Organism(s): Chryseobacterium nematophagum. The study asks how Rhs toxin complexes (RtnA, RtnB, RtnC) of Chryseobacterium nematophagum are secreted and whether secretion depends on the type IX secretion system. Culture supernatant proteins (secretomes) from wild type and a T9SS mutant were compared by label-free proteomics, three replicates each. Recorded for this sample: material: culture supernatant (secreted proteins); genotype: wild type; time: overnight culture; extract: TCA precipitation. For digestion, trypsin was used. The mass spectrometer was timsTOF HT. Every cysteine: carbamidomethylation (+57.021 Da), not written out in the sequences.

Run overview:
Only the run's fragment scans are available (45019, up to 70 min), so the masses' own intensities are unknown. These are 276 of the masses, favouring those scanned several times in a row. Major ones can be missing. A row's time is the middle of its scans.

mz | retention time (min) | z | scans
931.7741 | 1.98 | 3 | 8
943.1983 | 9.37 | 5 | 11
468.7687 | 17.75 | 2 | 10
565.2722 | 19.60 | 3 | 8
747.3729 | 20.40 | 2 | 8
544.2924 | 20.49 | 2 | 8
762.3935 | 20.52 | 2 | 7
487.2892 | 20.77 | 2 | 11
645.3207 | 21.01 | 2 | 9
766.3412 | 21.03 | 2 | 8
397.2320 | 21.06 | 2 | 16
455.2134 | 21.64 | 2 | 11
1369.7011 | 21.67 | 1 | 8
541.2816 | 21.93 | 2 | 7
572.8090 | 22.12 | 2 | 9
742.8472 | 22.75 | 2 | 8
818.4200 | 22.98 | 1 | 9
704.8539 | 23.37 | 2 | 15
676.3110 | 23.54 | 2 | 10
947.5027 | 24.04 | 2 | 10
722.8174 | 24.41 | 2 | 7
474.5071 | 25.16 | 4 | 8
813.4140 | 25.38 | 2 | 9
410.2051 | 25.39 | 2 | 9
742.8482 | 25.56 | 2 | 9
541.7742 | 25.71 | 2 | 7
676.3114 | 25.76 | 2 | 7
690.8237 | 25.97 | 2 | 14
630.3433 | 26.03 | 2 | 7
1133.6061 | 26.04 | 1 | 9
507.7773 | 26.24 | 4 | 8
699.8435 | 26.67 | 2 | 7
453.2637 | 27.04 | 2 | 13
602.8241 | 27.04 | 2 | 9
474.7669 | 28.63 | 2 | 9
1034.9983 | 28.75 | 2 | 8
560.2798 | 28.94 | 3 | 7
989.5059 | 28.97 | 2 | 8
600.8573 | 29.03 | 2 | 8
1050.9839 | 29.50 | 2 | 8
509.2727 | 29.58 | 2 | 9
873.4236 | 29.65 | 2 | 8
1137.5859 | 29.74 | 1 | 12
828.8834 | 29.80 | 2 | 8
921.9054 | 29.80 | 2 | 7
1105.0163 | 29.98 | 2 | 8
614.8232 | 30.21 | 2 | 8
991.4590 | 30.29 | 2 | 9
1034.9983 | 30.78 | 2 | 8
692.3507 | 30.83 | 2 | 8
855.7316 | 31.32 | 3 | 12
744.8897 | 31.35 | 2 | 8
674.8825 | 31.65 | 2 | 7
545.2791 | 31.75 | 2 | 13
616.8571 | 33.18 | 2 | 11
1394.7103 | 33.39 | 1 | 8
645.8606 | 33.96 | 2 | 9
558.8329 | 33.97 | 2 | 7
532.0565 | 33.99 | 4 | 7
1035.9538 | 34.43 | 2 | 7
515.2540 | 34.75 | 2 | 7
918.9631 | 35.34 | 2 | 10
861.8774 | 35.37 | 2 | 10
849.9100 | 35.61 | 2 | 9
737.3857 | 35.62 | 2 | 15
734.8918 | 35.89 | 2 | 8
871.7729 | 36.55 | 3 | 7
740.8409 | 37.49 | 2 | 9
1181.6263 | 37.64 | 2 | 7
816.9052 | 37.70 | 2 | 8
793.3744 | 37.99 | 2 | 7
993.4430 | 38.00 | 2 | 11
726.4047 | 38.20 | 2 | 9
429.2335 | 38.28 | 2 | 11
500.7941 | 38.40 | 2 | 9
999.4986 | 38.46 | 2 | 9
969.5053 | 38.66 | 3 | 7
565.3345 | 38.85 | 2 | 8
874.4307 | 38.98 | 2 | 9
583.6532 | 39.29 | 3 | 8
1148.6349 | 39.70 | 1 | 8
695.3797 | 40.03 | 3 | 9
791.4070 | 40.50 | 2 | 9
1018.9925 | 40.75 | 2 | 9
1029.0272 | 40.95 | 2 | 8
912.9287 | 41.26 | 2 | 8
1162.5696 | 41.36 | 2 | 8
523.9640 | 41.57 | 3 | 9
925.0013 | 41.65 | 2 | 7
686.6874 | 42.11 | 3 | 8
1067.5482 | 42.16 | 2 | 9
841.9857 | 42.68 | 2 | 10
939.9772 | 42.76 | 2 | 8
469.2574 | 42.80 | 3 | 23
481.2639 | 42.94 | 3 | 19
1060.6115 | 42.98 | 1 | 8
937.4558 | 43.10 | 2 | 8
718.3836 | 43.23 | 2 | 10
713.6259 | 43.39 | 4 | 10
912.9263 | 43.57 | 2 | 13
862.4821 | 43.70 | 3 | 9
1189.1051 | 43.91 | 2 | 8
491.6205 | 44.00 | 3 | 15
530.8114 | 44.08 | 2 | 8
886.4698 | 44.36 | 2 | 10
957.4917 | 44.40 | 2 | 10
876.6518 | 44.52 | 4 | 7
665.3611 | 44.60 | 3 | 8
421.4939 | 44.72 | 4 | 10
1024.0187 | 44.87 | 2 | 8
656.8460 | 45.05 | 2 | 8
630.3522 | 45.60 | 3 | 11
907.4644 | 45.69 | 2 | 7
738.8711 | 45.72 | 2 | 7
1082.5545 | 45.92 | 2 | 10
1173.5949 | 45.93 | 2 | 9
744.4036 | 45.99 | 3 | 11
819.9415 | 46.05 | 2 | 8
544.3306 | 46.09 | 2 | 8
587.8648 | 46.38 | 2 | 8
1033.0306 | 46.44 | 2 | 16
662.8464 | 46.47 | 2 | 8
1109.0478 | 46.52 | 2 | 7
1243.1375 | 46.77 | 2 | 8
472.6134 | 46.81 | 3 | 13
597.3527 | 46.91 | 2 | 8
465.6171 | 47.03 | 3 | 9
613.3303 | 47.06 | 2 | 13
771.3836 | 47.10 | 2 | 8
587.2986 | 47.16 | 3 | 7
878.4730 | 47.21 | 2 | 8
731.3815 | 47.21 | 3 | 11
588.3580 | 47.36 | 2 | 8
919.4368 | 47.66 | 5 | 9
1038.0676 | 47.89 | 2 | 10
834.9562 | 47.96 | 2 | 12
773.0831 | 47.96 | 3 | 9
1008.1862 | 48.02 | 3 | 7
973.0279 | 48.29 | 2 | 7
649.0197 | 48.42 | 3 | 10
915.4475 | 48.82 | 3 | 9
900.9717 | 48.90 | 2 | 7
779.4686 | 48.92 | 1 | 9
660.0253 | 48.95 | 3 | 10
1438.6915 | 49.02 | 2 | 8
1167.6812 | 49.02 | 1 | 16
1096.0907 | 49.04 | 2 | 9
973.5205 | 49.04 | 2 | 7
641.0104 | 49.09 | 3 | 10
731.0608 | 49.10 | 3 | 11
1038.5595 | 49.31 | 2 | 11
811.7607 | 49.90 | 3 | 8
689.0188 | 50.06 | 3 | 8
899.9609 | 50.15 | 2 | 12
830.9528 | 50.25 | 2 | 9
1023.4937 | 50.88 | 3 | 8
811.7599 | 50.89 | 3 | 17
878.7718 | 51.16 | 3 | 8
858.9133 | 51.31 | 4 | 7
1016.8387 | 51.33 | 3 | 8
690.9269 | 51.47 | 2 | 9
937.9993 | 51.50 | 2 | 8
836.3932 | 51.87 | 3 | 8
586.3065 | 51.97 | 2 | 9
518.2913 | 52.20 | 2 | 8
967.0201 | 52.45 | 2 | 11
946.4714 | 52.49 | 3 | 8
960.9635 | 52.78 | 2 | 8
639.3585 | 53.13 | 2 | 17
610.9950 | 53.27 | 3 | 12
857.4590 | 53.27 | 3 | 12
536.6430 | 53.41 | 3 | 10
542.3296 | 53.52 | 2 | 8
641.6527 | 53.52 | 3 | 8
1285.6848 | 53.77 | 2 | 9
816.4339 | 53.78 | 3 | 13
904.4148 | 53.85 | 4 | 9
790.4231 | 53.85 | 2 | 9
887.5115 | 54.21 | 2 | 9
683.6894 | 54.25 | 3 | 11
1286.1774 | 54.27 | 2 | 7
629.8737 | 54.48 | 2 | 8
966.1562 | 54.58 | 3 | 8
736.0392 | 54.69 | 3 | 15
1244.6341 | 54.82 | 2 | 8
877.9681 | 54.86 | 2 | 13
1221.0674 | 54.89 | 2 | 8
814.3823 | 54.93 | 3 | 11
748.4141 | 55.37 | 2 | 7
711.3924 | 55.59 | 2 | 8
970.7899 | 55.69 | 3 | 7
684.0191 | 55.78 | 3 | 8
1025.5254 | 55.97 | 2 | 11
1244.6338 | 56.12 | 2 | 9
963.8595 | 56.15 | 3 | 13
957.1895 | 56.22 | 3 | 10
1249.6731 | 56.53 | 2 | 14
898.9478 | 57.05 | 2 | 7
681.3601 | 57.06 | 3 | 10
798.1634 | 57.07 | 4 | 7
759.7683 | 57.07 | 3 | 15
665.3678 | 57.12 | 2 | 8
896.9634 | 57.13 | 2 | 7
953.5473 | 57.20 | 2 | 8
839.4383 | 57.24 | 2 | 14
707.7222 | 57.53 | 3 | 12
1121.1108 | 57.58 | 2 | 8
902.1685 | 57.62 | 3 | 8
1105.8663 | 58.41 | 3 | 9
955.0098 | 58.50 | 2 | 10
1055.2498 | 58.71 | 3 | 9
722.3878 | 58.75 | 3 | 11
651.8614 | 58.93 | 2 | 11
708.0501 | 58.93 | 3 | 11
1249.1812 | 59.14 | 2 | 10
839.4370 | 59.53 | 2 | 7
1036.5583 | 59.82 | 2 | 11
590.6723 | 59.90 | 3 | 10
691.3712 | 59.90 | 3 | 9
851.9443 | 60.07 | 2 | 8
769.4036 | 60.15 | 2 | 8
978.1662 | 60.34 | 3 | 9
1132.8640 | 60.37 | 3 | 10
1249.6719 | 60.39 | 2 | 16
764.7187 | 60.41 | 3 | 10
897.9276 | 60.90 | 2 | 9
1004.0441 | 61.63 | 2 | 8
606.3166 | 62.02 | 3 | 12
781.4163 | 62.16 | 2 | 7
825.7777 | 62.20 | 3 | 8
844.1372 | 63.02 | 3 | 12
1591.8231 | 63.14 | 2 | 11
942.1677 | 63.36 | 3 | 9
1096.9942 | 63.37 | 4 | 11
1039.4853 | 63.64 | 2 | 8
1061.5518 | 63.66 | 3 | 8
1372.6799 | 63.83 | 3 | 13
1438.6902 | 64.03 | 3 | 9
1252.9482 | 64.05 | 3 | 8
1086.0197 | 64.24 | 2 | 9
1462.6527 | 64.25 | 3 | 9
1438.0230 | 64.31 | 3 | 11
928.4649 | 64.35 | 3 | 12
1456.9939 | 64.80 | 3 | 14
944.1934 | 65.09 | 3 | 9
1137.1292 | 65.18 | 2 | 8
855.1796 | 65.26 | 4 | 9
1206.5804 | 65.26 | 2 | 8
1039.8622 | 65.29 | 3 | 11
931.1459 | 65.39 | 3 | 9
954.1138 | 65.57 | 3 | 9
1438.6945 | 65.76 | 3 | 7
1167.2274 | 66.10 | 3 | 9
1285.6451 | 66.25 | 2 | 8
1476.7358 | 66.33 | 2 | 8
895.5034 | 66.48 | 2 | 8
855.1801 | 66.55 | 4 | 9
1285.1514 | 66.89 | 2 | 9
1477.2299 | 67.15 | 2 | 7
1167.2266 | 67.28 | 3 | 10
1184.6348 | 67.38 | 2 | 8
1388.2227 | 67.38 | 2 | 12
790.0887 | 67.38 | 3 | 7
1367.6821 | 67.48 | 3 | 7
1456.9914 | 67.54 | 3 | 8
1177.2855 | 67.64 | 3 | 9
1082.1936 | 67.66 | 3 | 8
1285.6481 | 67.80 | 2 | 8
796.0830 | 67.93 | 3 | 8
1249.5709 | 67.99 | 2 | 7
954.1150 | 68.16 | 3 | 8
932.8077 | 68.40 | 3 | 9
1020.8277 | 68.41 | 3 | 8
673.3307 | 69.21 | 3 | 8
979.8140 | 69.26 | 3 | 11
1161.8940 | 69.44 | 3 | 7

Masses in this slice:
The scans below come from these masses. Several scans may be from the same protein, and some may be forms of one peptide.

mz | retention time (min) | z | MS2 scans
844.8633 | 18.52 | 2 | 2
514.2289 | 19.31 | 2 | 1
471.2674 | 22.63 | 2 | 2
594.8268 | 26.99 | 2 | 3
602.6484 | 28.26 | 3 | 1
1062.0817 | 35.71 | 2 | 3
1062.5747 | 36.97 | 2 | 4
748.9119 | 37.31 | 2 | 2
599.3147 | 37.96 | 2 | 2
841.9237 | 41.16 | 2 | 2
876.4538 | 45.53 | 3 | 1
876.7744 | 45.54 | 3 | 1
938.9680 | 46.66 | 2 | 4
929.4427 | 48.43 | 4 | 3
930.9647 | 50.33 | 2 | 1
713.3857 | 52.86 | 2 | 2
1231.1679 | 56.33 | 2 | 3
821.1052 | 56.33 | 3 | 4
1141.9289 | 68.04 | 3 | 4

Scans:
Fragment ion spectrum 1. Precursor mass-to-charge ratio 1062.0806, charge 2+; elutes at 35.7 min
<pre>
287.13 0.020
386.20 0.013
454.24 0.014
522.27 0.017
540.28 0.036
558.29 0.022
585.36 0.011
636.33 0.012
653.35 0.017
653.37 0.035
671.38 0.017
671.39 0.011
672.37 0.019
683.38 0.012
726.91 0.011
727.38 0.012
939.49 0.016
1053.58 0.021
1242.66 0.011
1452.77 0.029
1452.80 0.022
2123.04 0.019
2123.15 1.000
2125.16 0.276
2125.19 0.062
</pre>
Proposed sequence: TGQVATIPISDQGRNPIEVK (good, 90%)
Protein: Streptolysin O (D1632_04100, A0A3M7LEK3)
Assigned peaks: 287.13 is b_3, 386.20 is b_4, 540.28 is b_6-H2O, 558.29 is b_6, 585.36 is y_5, 653.37 is b_7-H2O, 671.38 is b_7, 939.49 is b_18++, 1053.58 is prec-NH3++, 1242.66 is y_11, 1452.77 is y_13, 2123.15 is prec

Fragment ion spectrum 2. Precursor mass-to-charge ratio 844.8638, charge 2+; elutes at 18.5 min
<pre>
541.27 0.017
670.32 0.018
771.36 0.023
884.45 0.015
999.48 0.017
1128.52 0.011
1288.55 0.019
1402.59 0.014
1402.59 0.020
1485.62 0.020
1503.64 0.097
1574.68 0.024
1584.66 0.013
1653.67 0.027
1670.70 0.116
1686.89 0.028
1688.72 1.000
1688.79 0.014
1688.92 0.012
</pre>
Proposed sequence: NATNCEDITEHQEK (firm, 99%)
Protein: Streptolysin O (D1632_04100, A0A3M7LEK3)
Assigned peaks: 541.27 is y_4, 670.32 is y_5, 771.36 is y_6, 884.45 is y_7, 999.48 is y_8, 1128.52 is y_9, 1288.55 is y_10, 1402.59 is y_11, 1485.62 is y_12-H2O, 1503.64 is y_12, 1574.68 is y_13, 1688.72 is prec

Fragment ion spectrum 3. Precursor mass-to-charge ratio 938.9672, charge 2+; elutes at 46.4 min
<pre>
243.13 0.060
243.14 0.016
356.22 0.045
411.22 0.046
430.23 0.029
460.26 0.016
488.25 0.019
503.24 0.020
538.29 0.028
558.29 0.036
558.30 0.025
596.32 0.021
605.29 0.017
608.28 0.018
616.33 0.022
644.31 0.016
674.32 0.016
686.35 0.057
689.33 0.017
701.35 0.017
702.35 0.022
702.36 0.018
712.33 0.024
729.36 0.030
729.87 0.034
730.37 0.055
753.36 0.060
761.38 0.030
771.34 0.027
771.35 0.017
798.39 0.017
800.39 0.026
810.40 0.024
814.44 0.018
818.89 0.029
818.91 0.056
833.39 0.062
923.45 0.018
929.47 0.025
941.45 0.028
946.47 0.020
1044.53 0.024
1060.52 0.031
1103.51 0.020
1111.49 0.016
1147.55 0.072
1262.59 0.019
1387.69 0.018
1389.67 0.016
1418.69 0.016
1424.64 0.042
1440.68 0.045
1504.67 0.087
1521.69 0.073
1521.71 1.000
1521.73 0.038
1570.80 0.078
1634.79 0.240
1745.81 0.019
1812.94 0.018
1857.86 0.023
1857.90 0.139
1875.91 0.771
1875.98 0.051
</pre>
Proposed sequence: IELPYNSNLM(ox)QFTYK (firm, 99%)
Protein: Streptolysin O (D1632_04100, A0A3M7LEK3)
Assigned peaks: 243.13 is b_2, 356.22 is b_3, 411.22 is y_3, 488.25 is LPYN internal, 558.29 is y_4, 616.33 is b_5, 686.35 is y_5, 689.33 is PYNSNL internal, 730.37 is b_6, 800.39 is b_7-NH3, 833.39 is y_6, 946.47 is y_7, 1044.53 is b_9, 1060.52 is y_8, 1147.55 is y_9, 1424.64 is y_11, 1504.67 is y_12-NH3, 1521.71 is y_12, 1570.80 is y_13-CH4SO, 1634.79 is y_13, 1745.81 is y_14-H2O

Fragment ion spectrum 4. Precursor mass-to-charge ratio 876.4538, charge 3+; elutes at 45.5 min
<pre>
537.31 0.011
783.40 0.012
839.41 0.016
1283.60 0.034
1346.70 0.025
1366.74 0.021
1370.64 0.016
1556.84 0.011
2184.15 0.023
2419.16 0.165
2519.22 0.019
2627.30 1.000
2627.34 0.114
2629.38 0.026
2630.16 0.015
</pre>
Proposed sequence: SQLDPYIKSDNPPIYISTVTYGR (speculative, 30%); or SQIDPYIKSDNPPLYISTVTYGR (speculative, 30%)
I/L variants: identical fragment masses.
Protein: Streptolysin O (D1632_04100, A0A3M7LEK3), if the peptide is right
Assigned peaks (first sequence): 783.40 is y_7, 1366.74 is y_12, 2184.15 is y_19, 2627.34 is prec

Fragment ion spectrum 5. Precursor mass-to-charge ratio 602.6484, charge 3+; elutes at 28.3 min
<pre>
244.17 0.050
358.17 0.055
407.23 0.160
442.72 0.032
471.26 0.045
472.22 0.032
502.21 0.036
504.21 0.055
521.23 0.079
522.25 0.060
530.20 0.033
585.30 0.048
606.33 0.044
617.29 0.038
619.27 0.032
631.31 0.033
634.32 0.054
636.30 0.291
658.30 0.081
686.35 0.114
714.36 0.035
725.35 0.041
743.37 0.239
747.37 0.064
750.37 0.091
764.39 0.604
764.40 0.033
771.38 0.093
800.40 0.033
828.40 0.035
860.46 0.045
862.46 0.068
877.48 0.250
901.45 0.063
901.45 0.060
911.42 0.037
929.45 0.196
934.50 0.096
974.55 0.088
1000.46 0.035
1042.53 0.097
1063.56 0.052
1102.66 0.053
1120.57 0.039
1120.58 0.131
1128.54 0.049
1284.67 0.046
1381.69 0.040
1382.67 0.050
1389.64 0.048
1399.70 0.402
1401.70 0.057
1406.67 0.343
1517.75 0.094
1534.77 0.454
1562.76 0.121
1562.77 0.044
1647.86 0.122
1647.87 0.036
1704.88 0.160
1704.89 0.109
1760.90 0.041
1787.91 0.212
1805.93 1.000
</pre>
Proposed sequence: TGLKGNDGWIKNDYPK (firm, 99%)
Protein: Streptolysin O (D1632_04100, A0A3M7LEK3)
Assigned peaks: 244.17 is y_2, 358.17 is KND internal, 407.23 is y_3, 471.26 is IKND internal, 472.22 is DGWI internal, 521.23 is KNDY internal, 619.27 is y_5-NH3, 634.32 is b_12-NH3++, 636.30 is y_5, 686.35 is b_7, 725.35 is b_8-H2O, 743.37 is b_8, 747.37 is y_6-NH3, 764.39 is y_6, 860.46 is y_7-NH3, 877.48 is y_7, 901.45 is a_9, 929.45 is b_9, 1042.53 is b_10, 1063.56 is y_8, 1120.58 is y_9, 1284.67 is b_12, 1381.69 is b_13-H2O, 1382.67 is b_13-NH3, 1389.64 is y_12-NH3, 1399.70 is b_13, 1406.67 is y_12, 1517.75 is y_13-NH3, 1534.77 is y_13, 1562.76 is b_14, 1647.86 is y_14, 1704.88 is y_15, 1805.93 is prec

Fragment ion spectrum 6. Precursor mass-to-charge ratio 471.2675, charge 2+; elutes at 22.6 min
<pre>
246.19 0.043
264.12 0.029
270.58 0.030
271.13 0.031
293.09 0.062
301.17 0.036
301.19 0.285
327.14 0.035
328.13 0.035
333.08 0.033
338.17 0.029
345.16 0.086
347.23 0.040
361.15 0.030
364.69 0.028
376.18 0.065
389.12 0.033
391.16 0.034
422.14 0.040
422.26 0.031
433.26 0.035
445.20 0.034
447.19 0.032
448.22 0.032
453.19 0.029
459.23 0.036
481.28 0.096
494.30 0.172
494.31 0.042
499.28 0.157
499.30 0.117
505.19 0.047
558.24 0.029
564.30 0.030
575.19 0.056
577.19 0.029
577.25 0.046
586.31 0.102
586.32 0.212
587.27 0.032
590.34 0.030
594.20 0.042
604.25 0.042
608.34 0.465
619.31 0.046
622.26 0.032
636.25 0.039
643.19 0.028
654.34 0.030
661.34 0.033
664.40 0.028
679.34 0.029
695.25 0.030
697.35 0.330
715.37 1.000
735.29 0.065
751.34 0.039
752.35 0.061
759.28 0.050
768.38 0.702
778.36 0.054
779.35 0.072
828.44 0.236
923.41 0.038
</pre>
Proposed sequence: LIESPTPGK (firm, 99%)
Protein: Streptolysin O (D1632_04100, A0A3M7LEK3)
Assigned peaks: 301.19 is y_3, 481.28 is y_5-H2O, 499.28 is y_5, 586.32 is y_6, 697.35 is y_7-H2O, 715.37 is y_7, 828.44 is y_8

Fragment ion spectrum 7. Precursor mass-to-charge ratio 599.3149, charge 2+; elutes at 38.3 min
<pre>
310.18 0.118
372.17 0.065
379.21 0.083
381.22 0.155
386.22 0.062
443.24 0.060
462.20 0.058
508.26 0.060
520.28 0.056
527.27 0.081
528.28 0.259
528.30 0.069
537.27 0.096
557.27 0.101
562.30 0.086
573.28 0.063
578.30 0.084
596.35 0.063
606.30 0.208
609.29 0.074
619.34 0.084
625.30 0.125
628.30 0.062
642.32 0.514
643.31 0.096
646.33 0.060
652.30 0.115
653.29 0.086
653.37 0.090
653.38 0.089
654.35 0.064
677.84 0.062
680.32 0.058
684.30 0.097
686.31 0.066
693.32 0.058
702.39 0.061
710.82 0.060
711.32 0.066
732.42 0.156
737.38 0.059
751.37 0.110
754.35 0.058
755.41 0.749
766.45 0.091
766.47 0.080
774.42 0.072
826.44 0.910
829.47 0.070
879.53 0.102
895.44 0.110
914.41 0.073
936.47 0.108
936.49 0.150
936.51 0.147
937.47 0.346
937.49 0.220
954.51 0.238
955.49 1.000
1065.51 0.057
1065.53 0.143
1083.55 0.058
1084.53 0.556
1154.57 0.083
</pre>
Proposed sequence: IEQALNFAYK at M+1 (fair, 65%); or IEQ(deam)ALNFAYK (speculative, 5%); or LEQ(deam)ALNFAYK (speculative, 5%)
Protein: Streptolysin O (D1632_04100, A0A3M7LEK3), if the peptide is right
Assigned peaks (first sequence): 310.18 is y_2, 381.22 is y_3, 528.28 is y_4, 625.30 is y_5-NH3, 642.32 is y_5, 755.41 is y_6, 826.44 is y_7, 937.47 is y_8-NH3, 954.51 is y_8, 1065.53 is y_9-H2O, 1083.55 is y_9

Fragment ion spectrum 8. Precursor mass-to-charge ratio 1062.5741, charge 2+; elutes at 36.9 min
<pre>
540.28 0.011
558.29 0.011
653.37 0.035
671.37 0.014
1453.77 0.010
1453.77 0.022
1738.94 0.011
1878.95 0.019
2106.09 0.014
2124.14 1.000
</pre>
Proposed sequence: TGQVATIPISDQ(deam)GRNPIEVK (speculative, 30%); or TGQVATIPISDQGRN(deam)PIEVK (speculative, 20%)
Too few site-determining ions to place the modification firmly.
Protein: Streptolysin O (D1632_04100, A0A3M7LEK3), if the peptide is right
Assigned peaks (first sequence): 540.28 is b_6-H2O, 558.29 is b_6, 653.37 is b_7-H2O, 671.37 is b_7, 1453.77 is y_13, 1738.94 is y_16, 1878.95 is b_18, 2124.14 is prec

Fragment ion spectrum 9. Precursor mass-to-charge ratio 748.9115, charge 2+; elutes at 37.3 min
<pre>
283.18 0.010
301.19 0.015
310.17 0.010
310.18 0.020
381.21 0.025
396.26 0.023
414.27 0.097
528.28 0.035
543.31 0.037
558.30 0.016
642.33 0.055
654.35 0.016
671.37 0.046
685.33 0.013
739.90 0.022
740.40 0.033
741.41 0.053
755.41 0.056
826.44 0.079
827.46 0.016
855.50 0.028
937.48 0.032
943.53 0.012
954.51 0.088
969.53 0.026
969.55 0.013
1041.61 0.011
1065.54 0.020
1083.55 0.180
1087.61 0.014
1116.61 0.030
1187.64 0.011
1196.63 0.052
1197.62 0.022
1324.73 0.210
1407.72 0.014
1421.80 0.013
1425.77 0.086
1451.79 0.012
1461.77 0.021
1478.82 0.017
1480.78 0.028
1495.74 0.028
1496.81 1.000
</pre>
Proposed sequence: ATKIEQALNFAYK (firm, 99%)
Protein: Streptolysin O (D1632_04100, A0A3M7LEK3)
Assigned peaks: 283.18 is b_3-H2O, 301.19 is b_3, 310.18 is y_2, 381.21 is y_3, 396.26 is b_4-H2O, 414.27 is b_4, 528.28 is y_4, 543.31 is b_5, 642.33 is y_5, 654.35 is b_6-NH3, 671.37 is b_6, 739.90 is prec-H2O++, 740.40 is prec-NH3++, 755.41 is y_6, 826.44 is y_7, 855.50 is b_8, 937.48 is y_8-NH3, 954.51 is y_8, 969.55 is b_9, 1065.54 is y_9-H2O, 1083.55 is y_9, 1116.61 is b_10, 1187.64 is b_11, 1196.63 is y_10, 1324.73 is y_11, 1425.77 is y_12, 1496.81 is prec

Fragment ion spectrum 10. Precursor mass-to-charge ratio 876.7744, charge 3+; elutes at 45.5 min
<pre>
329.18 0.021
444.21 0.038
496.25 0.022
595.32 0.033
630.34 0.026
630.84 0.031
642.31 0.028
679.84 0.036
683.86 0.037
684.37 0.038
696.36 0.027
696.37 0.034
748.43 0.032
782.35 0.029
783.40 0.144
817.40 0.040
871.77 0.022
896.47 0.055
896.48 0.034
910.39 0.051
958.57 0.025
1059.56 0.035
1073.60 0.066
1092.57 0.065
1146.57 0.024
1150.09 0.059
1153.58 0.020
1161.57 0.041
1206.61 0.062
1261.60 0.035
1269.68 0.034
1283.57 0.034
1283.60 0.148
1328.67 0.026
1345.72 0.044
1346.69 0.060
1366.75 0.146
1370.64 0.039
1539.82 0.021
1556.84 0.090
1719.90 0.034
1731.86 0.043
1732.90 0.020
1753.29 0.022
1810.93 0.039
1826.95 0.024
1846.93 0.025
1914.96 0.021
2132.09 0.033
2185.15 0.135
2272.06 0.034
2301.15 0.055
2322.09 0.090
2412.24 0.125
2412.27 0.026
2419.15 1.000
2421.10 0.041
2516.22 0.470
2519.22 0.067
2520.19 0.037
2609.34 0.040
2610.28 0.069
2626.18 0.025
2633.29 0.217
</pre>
Proposed sequence: SQLDPYIKSDNPPIYISTVTYGR at M+1 (good, 90%)
Protein: Streptolysin O (D1632_04100, A0A3M7LEK3)
Assigned peaks: 329.18 is b_3, 444.21 is b_4, 496.25 is y_4, 595.32 is y_5, 679.84 is b_12++, 683.86 is y_12++, 684.37 is y_12++ 13C, 696.37 is y_6, 783.40 is y_7, 817.40 is b_7, 896.48 is y_8, 1059.56 is y_9, 1092.57 is y_19++, 1150.09 is y_20++, 1206.61 is y_21++, 1261.60 is b_11, 1269.68 is y_11, 1366.75 is y_12, 1731.86 is b_15, 1810.93 is y_16, 1826.95 is b_16-H2O, 1914.96 is b_17-NH3, 2132.09 is b_19, 2412.24 is y_21

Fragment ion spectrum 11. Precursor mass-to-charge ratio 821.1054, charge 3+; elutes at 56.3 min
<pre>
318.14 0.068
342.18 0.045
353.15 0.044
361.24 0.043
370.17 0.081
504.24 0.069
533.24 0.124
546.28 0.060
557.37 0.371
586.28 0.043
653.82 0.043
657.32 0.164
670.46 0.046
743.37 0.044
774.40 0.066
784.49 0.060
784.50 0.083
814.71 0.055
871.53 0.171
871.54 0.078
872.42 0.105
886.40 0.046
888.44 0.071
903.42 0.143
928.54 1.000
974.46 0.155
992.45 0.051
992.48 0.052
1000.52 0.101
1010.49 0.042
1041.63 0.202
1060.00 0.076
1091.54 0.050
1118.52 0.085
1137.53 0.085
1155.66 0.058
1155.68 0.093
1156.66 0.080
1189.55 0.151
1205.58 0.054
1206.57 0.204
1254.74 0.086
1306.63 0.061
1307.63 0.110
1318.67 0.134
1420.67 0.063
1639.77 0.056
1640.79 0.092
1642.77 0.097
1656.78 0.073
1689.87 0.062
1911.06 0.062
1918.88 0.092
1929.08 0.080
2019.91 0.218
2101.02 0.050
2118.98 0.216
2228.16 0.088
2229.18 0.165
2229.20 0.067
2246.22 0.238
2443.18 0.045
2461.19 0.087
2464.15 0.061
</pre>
Proposed sequence: TNPGYPIEYTAVNIGSNLPVTIK (firm, 99%)
Protein: Streptolysin O (D1632_04100, A0A3M7LEK3)
Assigned peaks: 318.14 is PGY internal, 342.18 is a_4, 353.15 is b_4-NH3, 361.24 is y_3, 370.17 is b_4, 533.24 is b_5, 557.37 is y_5, 657.32 is PGYPIE internal, 670.46 is y_6, 743.37 is b_7, 784.50 is y_7, 871.53 is y_8, 872.42 is b_8, 928.54 is y_9, 1041.63 is y_10, 1118.52 is b_10-H2O, 1155.68 is y_11, 1189.55 is b_11-H2O, 1254.74 is y_12, 1306.63 is b_12, 1420.67 is b_13, 1911.06 is y_18-H2O, 1929.08 is y_18, 2228.16 is y_21-H2O, 2229.18 is y_21-NH3, 2246.22 is y_21

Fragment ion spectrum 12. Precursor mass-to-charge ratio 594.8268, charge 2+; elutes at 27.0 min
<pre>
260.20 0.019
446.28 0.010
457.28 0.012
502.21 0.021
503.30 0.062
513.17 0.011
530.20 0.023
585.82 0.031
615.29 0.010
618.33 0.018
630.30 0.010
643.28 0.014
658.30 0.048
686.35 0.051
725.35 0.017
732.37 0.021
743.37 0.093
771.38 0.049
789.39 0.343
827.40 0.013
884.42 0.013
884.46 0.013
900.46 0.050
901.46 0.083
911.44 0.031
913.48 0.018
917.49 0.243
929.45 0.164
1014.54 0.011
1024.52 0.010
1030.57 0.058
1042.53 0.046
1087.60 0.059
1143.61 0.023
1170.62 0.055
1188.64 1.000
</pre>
Relative to scan 5, the neutral mass is about 617.28 Da lighter. Shared peaks include scan 5's b_7, b_8, b_9 and b_10. Moved by the same mass: scan 5's y_7 to 260.20 (y_2 here), y_8 to 446.28 (y_3 here), y_9 to 503.30 (y_4 here), y_12 to 789.39 (y_7 here), y_13 to 917.49 (y_8 here).
Proposed sequence: TGLKGNDGWIK (firm, 99%)
Protein: Streptolysin O (D1632_04100, A0A3M7LEK3)
Assigned peaks: 260.20 is y_2, 446.28 is y_3, 457.28 is b_5, 503.30 is y_4, 585.82 is prec-H2O++, 618.33 is y_5, 686.35 is b_7, 725.35 is b_8-H2O, 732.37 is y_6, 743.37 is b_8, 771.38 is y_7-H2O, 789.39 is y_7, 900.46 is y_8-NH3, 901.46 is a_9, 911.44 is b_9-H2O, 917.49 is y_8, 929.45 is b_9, 1014.54 is a_10, 1024.52 is b_10-H2O, 1030.57 is y_9, 1042.53 is b_10, 1087.60 is y_10, 1188.64 is prec

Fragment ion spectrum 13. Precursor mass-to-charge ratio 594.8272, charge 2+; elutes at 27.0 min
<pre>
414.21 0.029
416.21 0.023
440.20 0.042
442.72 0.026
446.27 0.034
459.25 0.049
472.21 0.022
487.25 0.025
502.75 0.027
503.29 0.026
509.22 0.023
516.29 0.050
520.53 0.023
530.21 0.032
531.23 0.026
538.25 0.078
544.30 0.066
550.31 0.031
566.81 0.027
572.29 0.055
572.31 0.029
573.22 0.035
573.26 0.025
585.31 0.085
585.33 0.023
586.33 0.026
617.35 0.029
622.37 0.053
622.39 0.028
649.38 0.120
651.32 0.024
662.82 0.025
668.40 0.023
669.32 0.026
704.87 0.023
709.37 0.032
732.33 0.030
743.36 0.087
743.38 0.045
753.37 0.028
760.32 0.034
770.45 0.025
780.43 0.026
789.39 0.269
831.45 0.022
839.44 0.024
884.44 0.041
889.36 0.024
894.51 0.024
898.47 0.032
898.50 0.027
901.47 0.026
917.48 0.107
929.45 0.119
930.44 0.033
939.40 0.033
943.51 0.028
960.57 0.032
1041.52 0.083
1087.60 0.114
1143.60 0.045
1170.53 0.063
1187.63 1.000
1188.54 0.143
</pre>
Same precursor as scan 12 and at about the same time. Recurring here: scan 12's b_8, b_9, y_3, y_4, y_7, y_8 and y_10.
Proposed sequence: TGLKGNDGWIK (firm, 99%)
Protein: Streptolysin O (D1632_04100, A0A3M7LEK3)
Assigned peaks: 446.27 is y_3, 459.25 is y_8++, 503.29 is y_4, 544.30 is y_10++, 669.32 is b_7-NH3, 743.38 is b_8, 789.39 is y_7, 917.48 is y_8, 929.45 is b_9, 1087.60 is y_10

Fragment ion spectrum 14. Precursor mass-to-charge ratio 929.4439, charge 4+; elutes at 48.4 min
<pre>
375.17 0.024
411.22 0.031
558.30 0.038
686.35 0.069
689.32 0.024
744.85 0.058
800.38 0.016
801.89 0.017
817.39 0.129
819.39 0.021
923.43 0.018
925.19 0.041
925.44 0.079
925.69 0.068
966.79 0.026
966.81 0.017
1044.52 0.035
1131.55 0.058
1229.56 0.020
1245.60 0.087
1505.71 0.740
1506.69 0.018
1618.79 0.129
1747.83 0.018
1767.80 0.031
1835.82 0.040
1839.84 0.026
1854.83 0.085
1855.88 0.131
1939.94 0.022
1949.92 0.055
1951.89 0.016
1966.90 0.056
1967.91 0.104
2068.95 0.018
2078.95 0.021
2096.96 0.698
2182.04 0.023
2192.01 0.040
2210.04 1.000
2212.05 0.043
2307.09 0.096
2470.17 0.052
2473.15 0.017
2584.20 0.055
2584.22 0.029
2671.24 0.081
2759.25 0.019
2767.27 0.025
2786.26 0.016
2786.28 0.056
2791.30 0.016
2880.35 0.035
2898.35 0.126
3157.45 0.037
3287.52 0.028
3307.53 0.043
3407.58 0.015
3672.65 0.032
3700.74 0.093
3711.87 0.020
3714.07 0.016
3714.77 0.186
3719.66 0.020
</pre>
Relative to scan 3, the neutral mass is about 1837.83 Da heavier. The peaks in common include scan 3's y_3, y_4 and y_5.
Proposed sequence: TIDNPNHSTYHLTSGESIELPYNSNLMQFTYK (good, 90%)
Protein: Streptolysin O (D1632_04100, A0A3M7LEK3)
Assigned peaks: 375.17 is PYN internal, 411.22 is y_3, 558.30 is y_4, 686.35 is y_5, 744.85 is y_12-NH3++, 817.39 is y_6, 925.19 is prec-NH3++++, 925.44 is prec-NH3++++ 13C, 925.69 is prec-NH3++++ 13C2, 966.79 is b_26+++, 1044.52 is y_8, 1131.55 is y_9, 1245.60 is y_10, 1505.71 is y_12, 1506.69 is b_27-NH3++, 1618.79 is y_13, 1747.83 is y_14, 1767.80 is b_16, 1854.83 is b_17, 1949.92 is b_18-H2O, 1967.91 is b_18, 2068.95 is a_19, 2078.95 is b_19-H2O, 2096.96 is b_19, 2182.04 is a_20, 2192.01 is b_20-H2O, 2210.04 is b_20, 2307.09 is b_21, 2470.17 is b_22, 2584.20 is b_23, 2671.24 is b_24, 2767.27 is b_25-H2O, 2880.35 is b_26-H2O, 2898.35 is b_26, 3157.45 is b_28, 3287.52 is b_29-NH3, 3714.77 is prec

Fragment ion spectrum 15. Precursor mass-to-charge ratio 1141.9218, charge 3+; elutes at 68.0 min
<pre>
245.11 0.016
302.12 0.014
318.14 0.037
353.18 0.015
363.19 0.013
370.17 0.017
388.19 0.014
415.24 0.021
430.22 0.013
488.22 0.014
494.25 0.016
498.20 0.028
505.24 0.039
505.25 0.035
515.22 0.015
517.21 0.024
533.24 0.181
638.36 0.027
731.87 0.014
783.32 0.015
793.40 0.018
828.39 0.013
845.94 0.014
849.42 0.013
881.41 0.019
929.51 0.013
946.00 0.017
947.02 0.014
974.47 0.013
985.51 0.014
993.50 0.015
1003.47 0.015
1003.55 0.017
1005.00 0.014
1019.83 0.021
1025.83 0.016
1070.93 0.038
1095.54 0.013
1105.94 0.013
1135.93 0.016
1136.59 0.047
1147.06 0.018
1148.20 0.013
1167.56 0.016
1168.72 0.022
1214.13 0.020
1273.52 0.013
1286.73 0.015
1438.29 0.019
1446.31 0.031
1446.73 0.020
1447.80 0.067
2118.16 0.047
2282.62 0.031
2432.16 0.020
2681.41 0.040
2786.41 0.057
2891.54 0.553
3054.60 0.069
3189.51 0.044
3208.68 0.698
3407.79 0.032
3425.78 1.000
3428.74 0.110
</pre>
Compared with scan 11, this peptide measures about 962.45 Da heavier. Shared peaks include that scan's b_4 and b_5. Shifted by that mass: that scan's y_11 to 2118.16 (y_19 here), y_18 to 2891.54 (y_26 here), y_21 to 3208.68 (y_29 here).
Proposed sequence: TNPGYPIEYTAVNIGSNLPVTIKVEDQVTYK (tentative, 60%)
Protein: Streptolysin O (D1632_04100, A0A3M7LEK3), if the peptide is right
Assigned peaks: 370.17 is b_4, 505.24 is a_5, 515.22 is b_5-H2O, 533.24 is b_5, 638.36 is y_5, 946.00 is y_17++, 1135.93 is prec-H2O+++, 2118.16 is y_19, 2681.41 is y_24, 2786.41 is b_26, 2891.54 is y_26, 3054.60 is y_27, 3208.68 is y_29

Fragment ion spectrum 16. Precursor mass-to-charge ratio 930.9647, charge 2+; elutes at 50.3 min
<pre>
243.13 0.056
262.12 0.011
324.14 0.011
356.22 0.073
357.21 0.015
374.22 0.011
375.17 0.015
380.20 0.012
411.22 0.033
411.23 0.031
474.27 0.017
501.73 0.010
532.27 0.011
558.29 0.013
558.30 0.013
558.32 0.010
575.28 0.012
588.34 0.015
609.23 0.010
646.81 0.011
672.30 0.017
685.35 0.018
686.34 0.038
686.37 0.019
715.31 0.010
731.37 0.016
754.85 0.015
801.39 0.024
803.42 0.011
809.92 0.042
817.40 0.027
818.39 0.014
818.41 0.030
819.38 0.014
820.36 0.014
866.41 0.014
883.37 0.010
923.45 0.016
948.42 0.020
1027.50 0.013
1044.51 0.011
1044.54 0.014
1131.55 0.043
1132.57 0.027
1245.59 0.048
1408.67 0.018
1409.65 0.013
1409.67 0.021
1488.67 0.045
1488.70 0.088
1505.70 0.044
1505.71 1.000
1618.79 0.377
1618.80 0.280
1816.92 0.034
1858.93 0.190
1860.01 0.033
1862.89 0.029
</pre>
Relative to scan 3, this peptide measures about 16.01 Da lighter. The peaks in common include scan 3's b_2, b_3, b_9, y_3, y_4 and y_5. Shifted by that mass: that scan's y_8 to 1044.51, y_9 to 1131.55, y_11 to 1408.67, y_12 to 1505.71, y_13 to 1618.79.
Proposed sequence: IELPYNSNLMQFTYK (firm, 99%)
Protein: Streptolysin O (D1632_04100, A0A3M7LEK3)
Assigned peaks: 243.13 is b_2, 356.22 is b_3, 411.23 is y_3, 558.29 is y_4, 686.34 is y_5, 801.39 is y_13-NH3++, 817.40 is b_7, 1027.50 is b_9-NH3, 1044.51 is y_8, 1044.54 is b_9, 1131.55 is y_9, 1245.59 is y_10, 1408.67 is y_11, 1409.67 is y_11 13C, 1488.70 is y_12-NH3, 1505.71 is y_12, 1618.79 is y_13

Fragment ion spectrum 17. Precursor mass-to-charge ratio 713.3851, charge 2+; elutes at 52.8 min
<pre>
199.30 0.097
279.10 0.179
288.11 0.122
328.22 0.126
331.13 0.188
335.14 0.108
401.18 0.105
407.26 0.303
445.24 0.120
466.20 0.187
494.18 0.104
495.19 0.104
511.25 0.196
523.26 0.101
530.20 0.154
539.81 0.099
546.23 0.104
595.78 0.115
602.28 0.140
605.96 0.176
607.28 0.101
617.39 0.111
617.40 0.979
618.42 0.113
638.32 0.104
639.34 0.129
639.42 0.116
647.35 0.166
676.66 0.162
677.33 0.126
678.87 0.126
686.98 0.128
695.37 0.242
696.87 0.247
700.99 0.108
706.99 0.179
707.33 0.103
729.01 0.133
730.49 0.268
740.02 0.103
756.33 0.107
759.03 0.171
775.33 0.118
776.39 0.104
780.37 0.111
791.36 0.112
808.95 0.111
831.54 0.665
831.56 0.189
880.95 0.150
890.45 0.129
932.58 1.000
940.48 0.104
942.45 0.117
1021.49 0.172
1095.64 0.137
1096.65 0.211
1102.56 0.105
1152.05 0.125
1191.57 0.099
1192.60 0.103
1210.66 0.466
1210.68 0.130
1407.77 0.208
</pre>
Proposed sequence: NTDYTTLPILFK (firm, 99%)
Protein: a variant or close relative of Streptolysin O (D1632_04100, A0A3M7LEK3)
Assigned peaks: 331.13 is b_3, 407.26 is y_3, 466.20 is a_4, 494.18 is b_4, 539.81 is y_9-NH3++, 617.40 is y_5, 647.35 is y_11-H2O++, 730.49 is y_6, 791.36 is b_7-H2O, 831.54 is y_7, 932.58 is y_8, 1095.64 is y_9, 1210.66 is y_10

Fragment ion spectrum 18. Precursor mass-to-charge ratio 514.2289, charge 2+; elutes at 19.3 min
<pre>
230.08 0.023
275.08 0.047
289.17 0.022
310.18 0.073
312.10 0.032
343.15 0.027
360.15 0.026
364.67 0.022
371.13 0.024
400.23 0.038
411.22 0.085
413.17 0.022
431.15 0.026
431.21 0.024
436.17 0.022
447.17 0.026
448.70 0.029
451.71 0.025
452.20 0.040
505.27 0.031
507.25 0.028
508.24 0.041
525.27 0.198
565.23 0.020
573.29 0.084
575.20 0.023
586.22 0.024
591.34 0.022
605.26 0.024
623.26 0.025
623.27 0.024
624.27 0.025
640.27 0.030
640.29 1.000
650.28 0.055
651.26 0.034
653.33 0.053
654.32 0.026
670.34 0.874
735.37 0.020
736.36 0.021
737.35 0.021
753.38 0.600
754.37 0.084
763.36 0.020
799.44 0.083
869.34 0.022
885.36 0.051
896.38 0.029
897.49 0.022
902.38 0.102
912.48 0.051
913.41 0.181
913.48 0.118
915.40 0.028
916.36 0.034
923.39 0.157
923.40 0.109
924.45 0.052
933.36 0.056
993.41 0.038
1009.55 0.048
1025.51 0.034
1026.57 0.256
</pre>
Proposed sequence: NCIDNTYK (firm, 99%)
Protein: Streptolysin O (D1632_04100, A0A3M7LEK3)
Assigned peaks: 275.08 is b_2, 310.18 is y_2, 371.13 is b_3-NH3, 411.22 is y_3, 507.25 is y_4-H2O, 508.24 is y_4-NH3, 525.27 is y_4, 623.27 is y_5-NH3, 640.29 is y_5, 735.37 is y_6-H2O, 736.36 is y_6-NH3, 753.38 is y_6, 896.38 is y_7-NH3, 913.41 is y_7

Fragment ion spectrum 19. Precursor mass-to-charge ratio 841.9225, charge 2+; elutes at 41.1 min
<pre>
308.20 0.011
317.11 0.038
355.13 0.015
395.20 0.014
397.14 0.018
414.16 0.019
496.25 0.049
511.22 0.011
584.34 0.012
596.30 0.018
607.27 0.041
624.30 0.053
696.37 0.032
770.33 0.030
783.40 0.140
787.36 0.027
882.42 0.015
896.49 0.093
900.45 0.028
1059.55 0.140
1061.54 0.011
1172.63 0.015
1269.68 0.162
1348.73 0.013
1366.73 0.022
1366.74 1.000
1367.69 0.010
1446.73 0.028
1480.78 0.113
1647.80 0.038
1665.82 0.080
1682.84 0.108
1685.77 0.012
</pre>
Proposed sequence: SDNPPLYISTVTYGR (tentative, 50%); or SDNPPIYISTVTYGR (tentative, 50%)
I/L variants: identical fragment masses.
Protein: Streptolysin O (D1632_04100, A0A3M7LEK3)
Assigned peaks (first sequence): 308.20 is PPL internal, 317.11 is b_3, 395.20 is y_3, 397.14 is b_4-NH3, 414.16 is b_4, 496.25 is y_4, 511.22 is b_5, 584.34 is PPLYI internal, 596.30 is a_6, 607.27 is b_6-NH3, 624.30 is b_6, 696.37 is y_6, 770.33 is b_7-NH3, 783.40 is y_7, 787.36 is b_7, 896.49 is y_8, 900.45 is b_8, 1059.55 is y_9, 1172.63 is y_10, 1269.68 is y_11, 1348.73 is y_12-H2O, 1366.74 is y_12, 1480.78 is y_13, 1682.84 is prec

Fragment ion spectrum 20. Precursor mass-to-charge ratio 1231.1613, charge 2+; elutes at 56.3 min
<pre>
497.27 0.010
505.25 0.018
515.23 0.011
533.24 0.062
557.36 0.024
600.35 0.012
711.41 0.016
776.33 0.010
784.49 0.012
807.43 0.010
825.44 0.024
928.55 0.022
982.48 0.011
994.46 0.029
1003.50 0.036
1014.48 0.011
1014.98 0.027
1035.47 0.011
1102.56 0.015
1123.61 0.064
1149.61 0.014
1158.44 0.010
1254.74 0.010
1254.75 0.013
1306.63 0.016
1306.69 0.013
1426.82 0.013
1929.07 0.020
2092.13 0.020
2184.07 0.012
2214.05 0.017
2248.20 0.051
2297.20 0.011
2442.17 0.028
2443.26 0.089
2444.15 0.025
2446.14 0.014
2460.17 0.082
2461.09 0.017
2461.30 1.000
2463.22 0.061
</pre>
The same neutral mass as scan 11, at another charge and at about the same time. The peaks in common include scan 11's b_5, b_12, y_5, y_7, y_9, y_12 and y_18.
Proposed sequence: TNPGYPIEYTAVNIGSNLPVTIK (good, 90%)
Protein: Streptolysin O (D1632_04100, A0A3M7LEK3)
Assigned peaks: 515.23 is b_5-H2O, 533.24 is b_5, 557.36 is y_5, 784.49 is y_7, 928.55 is y_9, 1035.47 is b_9, 1123.61 is y_21++, 1254.74 is y_12, 1306.63 is b_12, 1426.82 is y_14, 1929.07 is y_18, 2092.13 is y_19, 2184.07 is b_21-H2O, 2297.20 is b_22-H2O, 2461.30 is prec

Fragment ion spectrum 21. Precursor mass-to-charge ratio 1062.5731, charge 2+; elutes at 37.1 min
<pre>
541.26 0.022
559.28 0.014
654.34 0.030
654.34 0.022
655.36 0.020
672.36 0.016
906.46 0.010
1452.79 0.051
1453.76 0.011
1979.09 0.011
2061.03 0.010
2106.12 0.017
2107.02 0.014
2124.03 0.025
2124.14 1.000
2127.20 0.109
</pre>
Relative to scan 1, this peptide measures about 0.99 Da heavier. Recurring here: that scan's y_13. Moved by the same mass: scan 1's b_6 to 559.28, b_7 to 672.36.
Proposed sequence: TGQ(deam)VATIPISDQGRNPIEVK (tentative, 55%)
Protein: Streptolysin O (D1632_04100, A0A3M7LEK3), if the peptide is right
Assigned peaks: 541.26 is b_6-H2O, 559.28 is b_6, 654.34 is b_7-H2O, 672.36 is b_7, 1452.79 is y_13, 2124.14 is prec

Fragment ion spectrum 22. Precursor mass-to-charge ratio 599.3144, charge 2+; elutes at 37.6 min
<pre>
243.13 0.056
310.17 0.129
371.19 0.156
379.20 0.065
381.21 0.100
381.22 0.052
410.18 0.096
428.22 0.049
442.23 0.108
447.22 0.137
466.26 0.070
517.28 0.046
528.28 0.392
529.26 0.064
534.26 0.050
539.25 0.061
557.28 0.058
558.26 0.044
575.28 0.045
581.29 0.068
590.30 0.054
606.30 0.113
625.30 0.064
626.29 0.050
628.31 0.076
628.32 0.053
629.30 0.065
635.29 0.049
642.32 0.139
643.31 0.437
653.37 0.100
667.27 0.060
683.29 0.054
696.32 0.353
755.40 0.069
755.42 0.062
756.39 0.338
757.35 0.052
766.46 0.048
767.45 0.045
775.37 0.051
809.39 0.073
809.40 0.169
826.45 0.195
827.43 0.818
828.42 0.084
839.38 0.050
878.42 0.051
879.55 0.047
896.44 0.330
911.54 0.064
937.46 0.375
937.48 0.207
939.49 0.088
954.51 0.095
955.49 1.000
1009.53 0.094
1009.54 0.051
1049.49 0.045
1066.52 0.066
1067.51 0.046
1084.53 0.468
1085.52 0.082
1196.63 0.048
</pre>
Proposed sequence: IEQALN(deam)FAYK (tentative, 50%); or LEQALN(deam)FAYK (tentative, 50%)
I/L variants: identical fragment masses.
Protein: Streptolysin O (D1632_04100, A0A3M7LEK3)
Assigned peaks (first sequence): 243.13 is b_2, 310.17 is y_2, 371.19 is b_3, 381.21 is y_3, 428.22 is QALN(deam) internal, 442.23 is b_4, 447.22 is ALN(deam)F internal, 528.28 is y_4, 534.26 is y_9-NH3++, 590.30 is prec-H2O++, 626.29 is y_5-NH3, 643.31 is y_5, 756.39 is y_6, 827.43 is y_7, 955.49 is y_8, 1066.52 is y_9-H2O, 1067.51 is y_9-NH3, 1084.53 is y_9

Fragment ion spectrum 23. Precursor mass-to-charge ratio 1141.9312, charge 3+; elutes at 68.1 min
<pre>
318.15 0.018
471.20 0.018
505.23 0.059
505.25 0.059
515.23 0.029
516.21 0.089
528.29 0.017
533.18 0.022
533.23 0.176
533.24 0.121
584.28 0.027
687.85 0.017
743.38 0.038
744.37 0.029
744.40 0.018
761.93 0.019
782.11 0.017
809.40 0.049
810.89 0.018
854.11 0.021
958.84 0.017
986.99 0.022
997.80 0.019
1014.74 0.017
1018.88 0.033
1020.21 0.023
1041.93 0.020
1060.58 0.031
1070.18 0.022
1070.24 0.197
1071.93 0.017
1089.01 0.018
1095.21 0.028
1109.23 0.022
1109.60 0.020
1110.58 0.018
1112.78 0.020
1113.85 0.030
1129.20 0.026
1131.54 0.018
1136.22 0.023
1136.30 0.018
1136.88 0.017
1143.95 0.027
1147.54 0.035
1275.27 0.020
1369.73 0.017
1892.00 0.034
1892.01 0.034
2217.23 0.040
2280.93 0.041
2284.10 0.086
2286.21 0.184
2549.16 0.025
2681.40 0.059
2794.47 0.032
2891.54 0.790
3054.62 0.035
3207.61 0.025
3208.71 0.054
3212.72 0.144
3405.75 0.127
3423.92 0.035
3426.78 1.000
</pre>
Compared with scan 20, the neutral mass is about 962.46 Da heavier. The peaks in common include that scan's b_5. Moved by the same mass: that scan's y_12 to 2217.23 (y_20 here), y_18 to 2891.54 (y_26 here), y_19 to 3054.62 (y_27 here).
Proposed sequence: TNPGYPIEYTAVNIGSNLPVTIKVEDQVTYK (tentative, 60%)
Protein: Streptolysin O (D1632_04100, A0A3M7LEK3), if the peptide is right
Assigned peaks: 318.15 is PGY internal, 505.25 is a_5, 515.23 is b_5-H2O, 516.21 is b_5-NH3, 533.24 is b_5, 743.38 is b_7, 1070.24 is y_29+++, 1109.60 is y_9, 2217.23 is y_20, 2681.40 is y_24, 2794.47 is y_25, 2891.54 is y_26, 3054.62 is y_27, 3208.71 is y_29

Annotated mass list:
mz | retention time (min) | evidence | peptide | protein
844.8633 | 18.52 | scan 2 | NATNCEDITEHQEK | Streptolysin O (A0A3M7LEK3)
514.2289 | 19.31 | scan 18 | NCIDNTYK | Streptolysin O (A0A3M7LEK3)
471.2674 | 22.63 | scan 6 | LIESPTPGK | Streptolysin O (A0A3M7LEK3)
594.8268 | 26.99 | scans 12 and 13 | TGLKGNDGWIK | Streptolysin O (A0A3M7LEK3)
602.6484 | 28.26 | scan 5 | TGLKGNDGWIKNDYPK | Streptolysin O (A0A3M7LEK3)
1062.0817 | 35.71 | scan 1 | TGQVATIPISDQGRNPIEVK | Streptolysin O (A0A3M7LEK3)
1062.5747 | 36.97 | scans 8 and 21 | TGQ(deam)VATIPISDQGRNPIEVK (uncertain) | Streptolysin O (A0A3M7LEK3), if the peptide is right
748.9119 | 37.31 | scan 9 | ATKIEQALNFAYK | Streptolysin O (A0A3M7LEK3)
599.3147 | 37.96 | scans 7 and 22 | IEQALNFAYK at M+1 (uncertain) | Streptolysin O (A0A3M7LEK3), if the peptide is right
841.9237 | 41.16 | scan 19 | SDNPPLYISTVTYGR (I or L uncertain) | Streptolysin O (A0A3M7LEK3)
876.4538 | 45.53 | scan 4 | SQLDPYIKSDNPPIYISTVTYGR (only a guess) | Streptolysin O (A0A3M7LEK3), if the peptide is right
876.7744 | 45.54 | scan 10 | SQLDPYIKSDNPPIYISTVTYGR at M+1 | Streptolysin O (A0A3M7LEK3)
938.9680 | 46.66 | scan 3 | IELPYNSNLM(ox)QFTYK | Streptolysin O (A0A3M7LEK3)
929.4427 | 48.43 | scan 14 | TIDNPNHSTYHLTSGESIELPYNSNLMQFTYK | Streptolysin O (A0A3M7LEK3)
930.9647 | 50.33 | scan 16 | IELPYNSNLMQFTYK | Streptolysin O (A0A3M7LEK3)
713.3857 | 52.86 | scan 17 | NTDYTTLPILFK | a variant or close relative of Streptolysin O (A0A3M7LEK3)
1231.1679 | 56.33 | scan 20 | TNPGYPIEYTAVNIGSNLPVTIK | Streptolysin O (A0A3M7LEK3)
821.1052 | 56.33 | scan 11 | TNPGYPIEYTAVNIGSNLPVTIK | Streptolysin O (A0A3M7LEK3)
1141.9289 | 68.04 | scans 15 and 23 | TNPGYPIEYTAVNIGSNLPVTIKVEDQVTYK (uncertain) | Streptolysin O (A0A3M7LEK3), if the peptide is right

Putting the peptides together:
- Scans 1, 2, 3, 5, 6, 9, 10, 11, 12, 13, 14, 16, 17, 18, 19, 20 and 22: 14 peptides of Streptolysin O (D1632_04100, A0A3M7LEK3) or of its close relatives. Scans 4, 7, 8, 15, 21 and 23 may belong here too.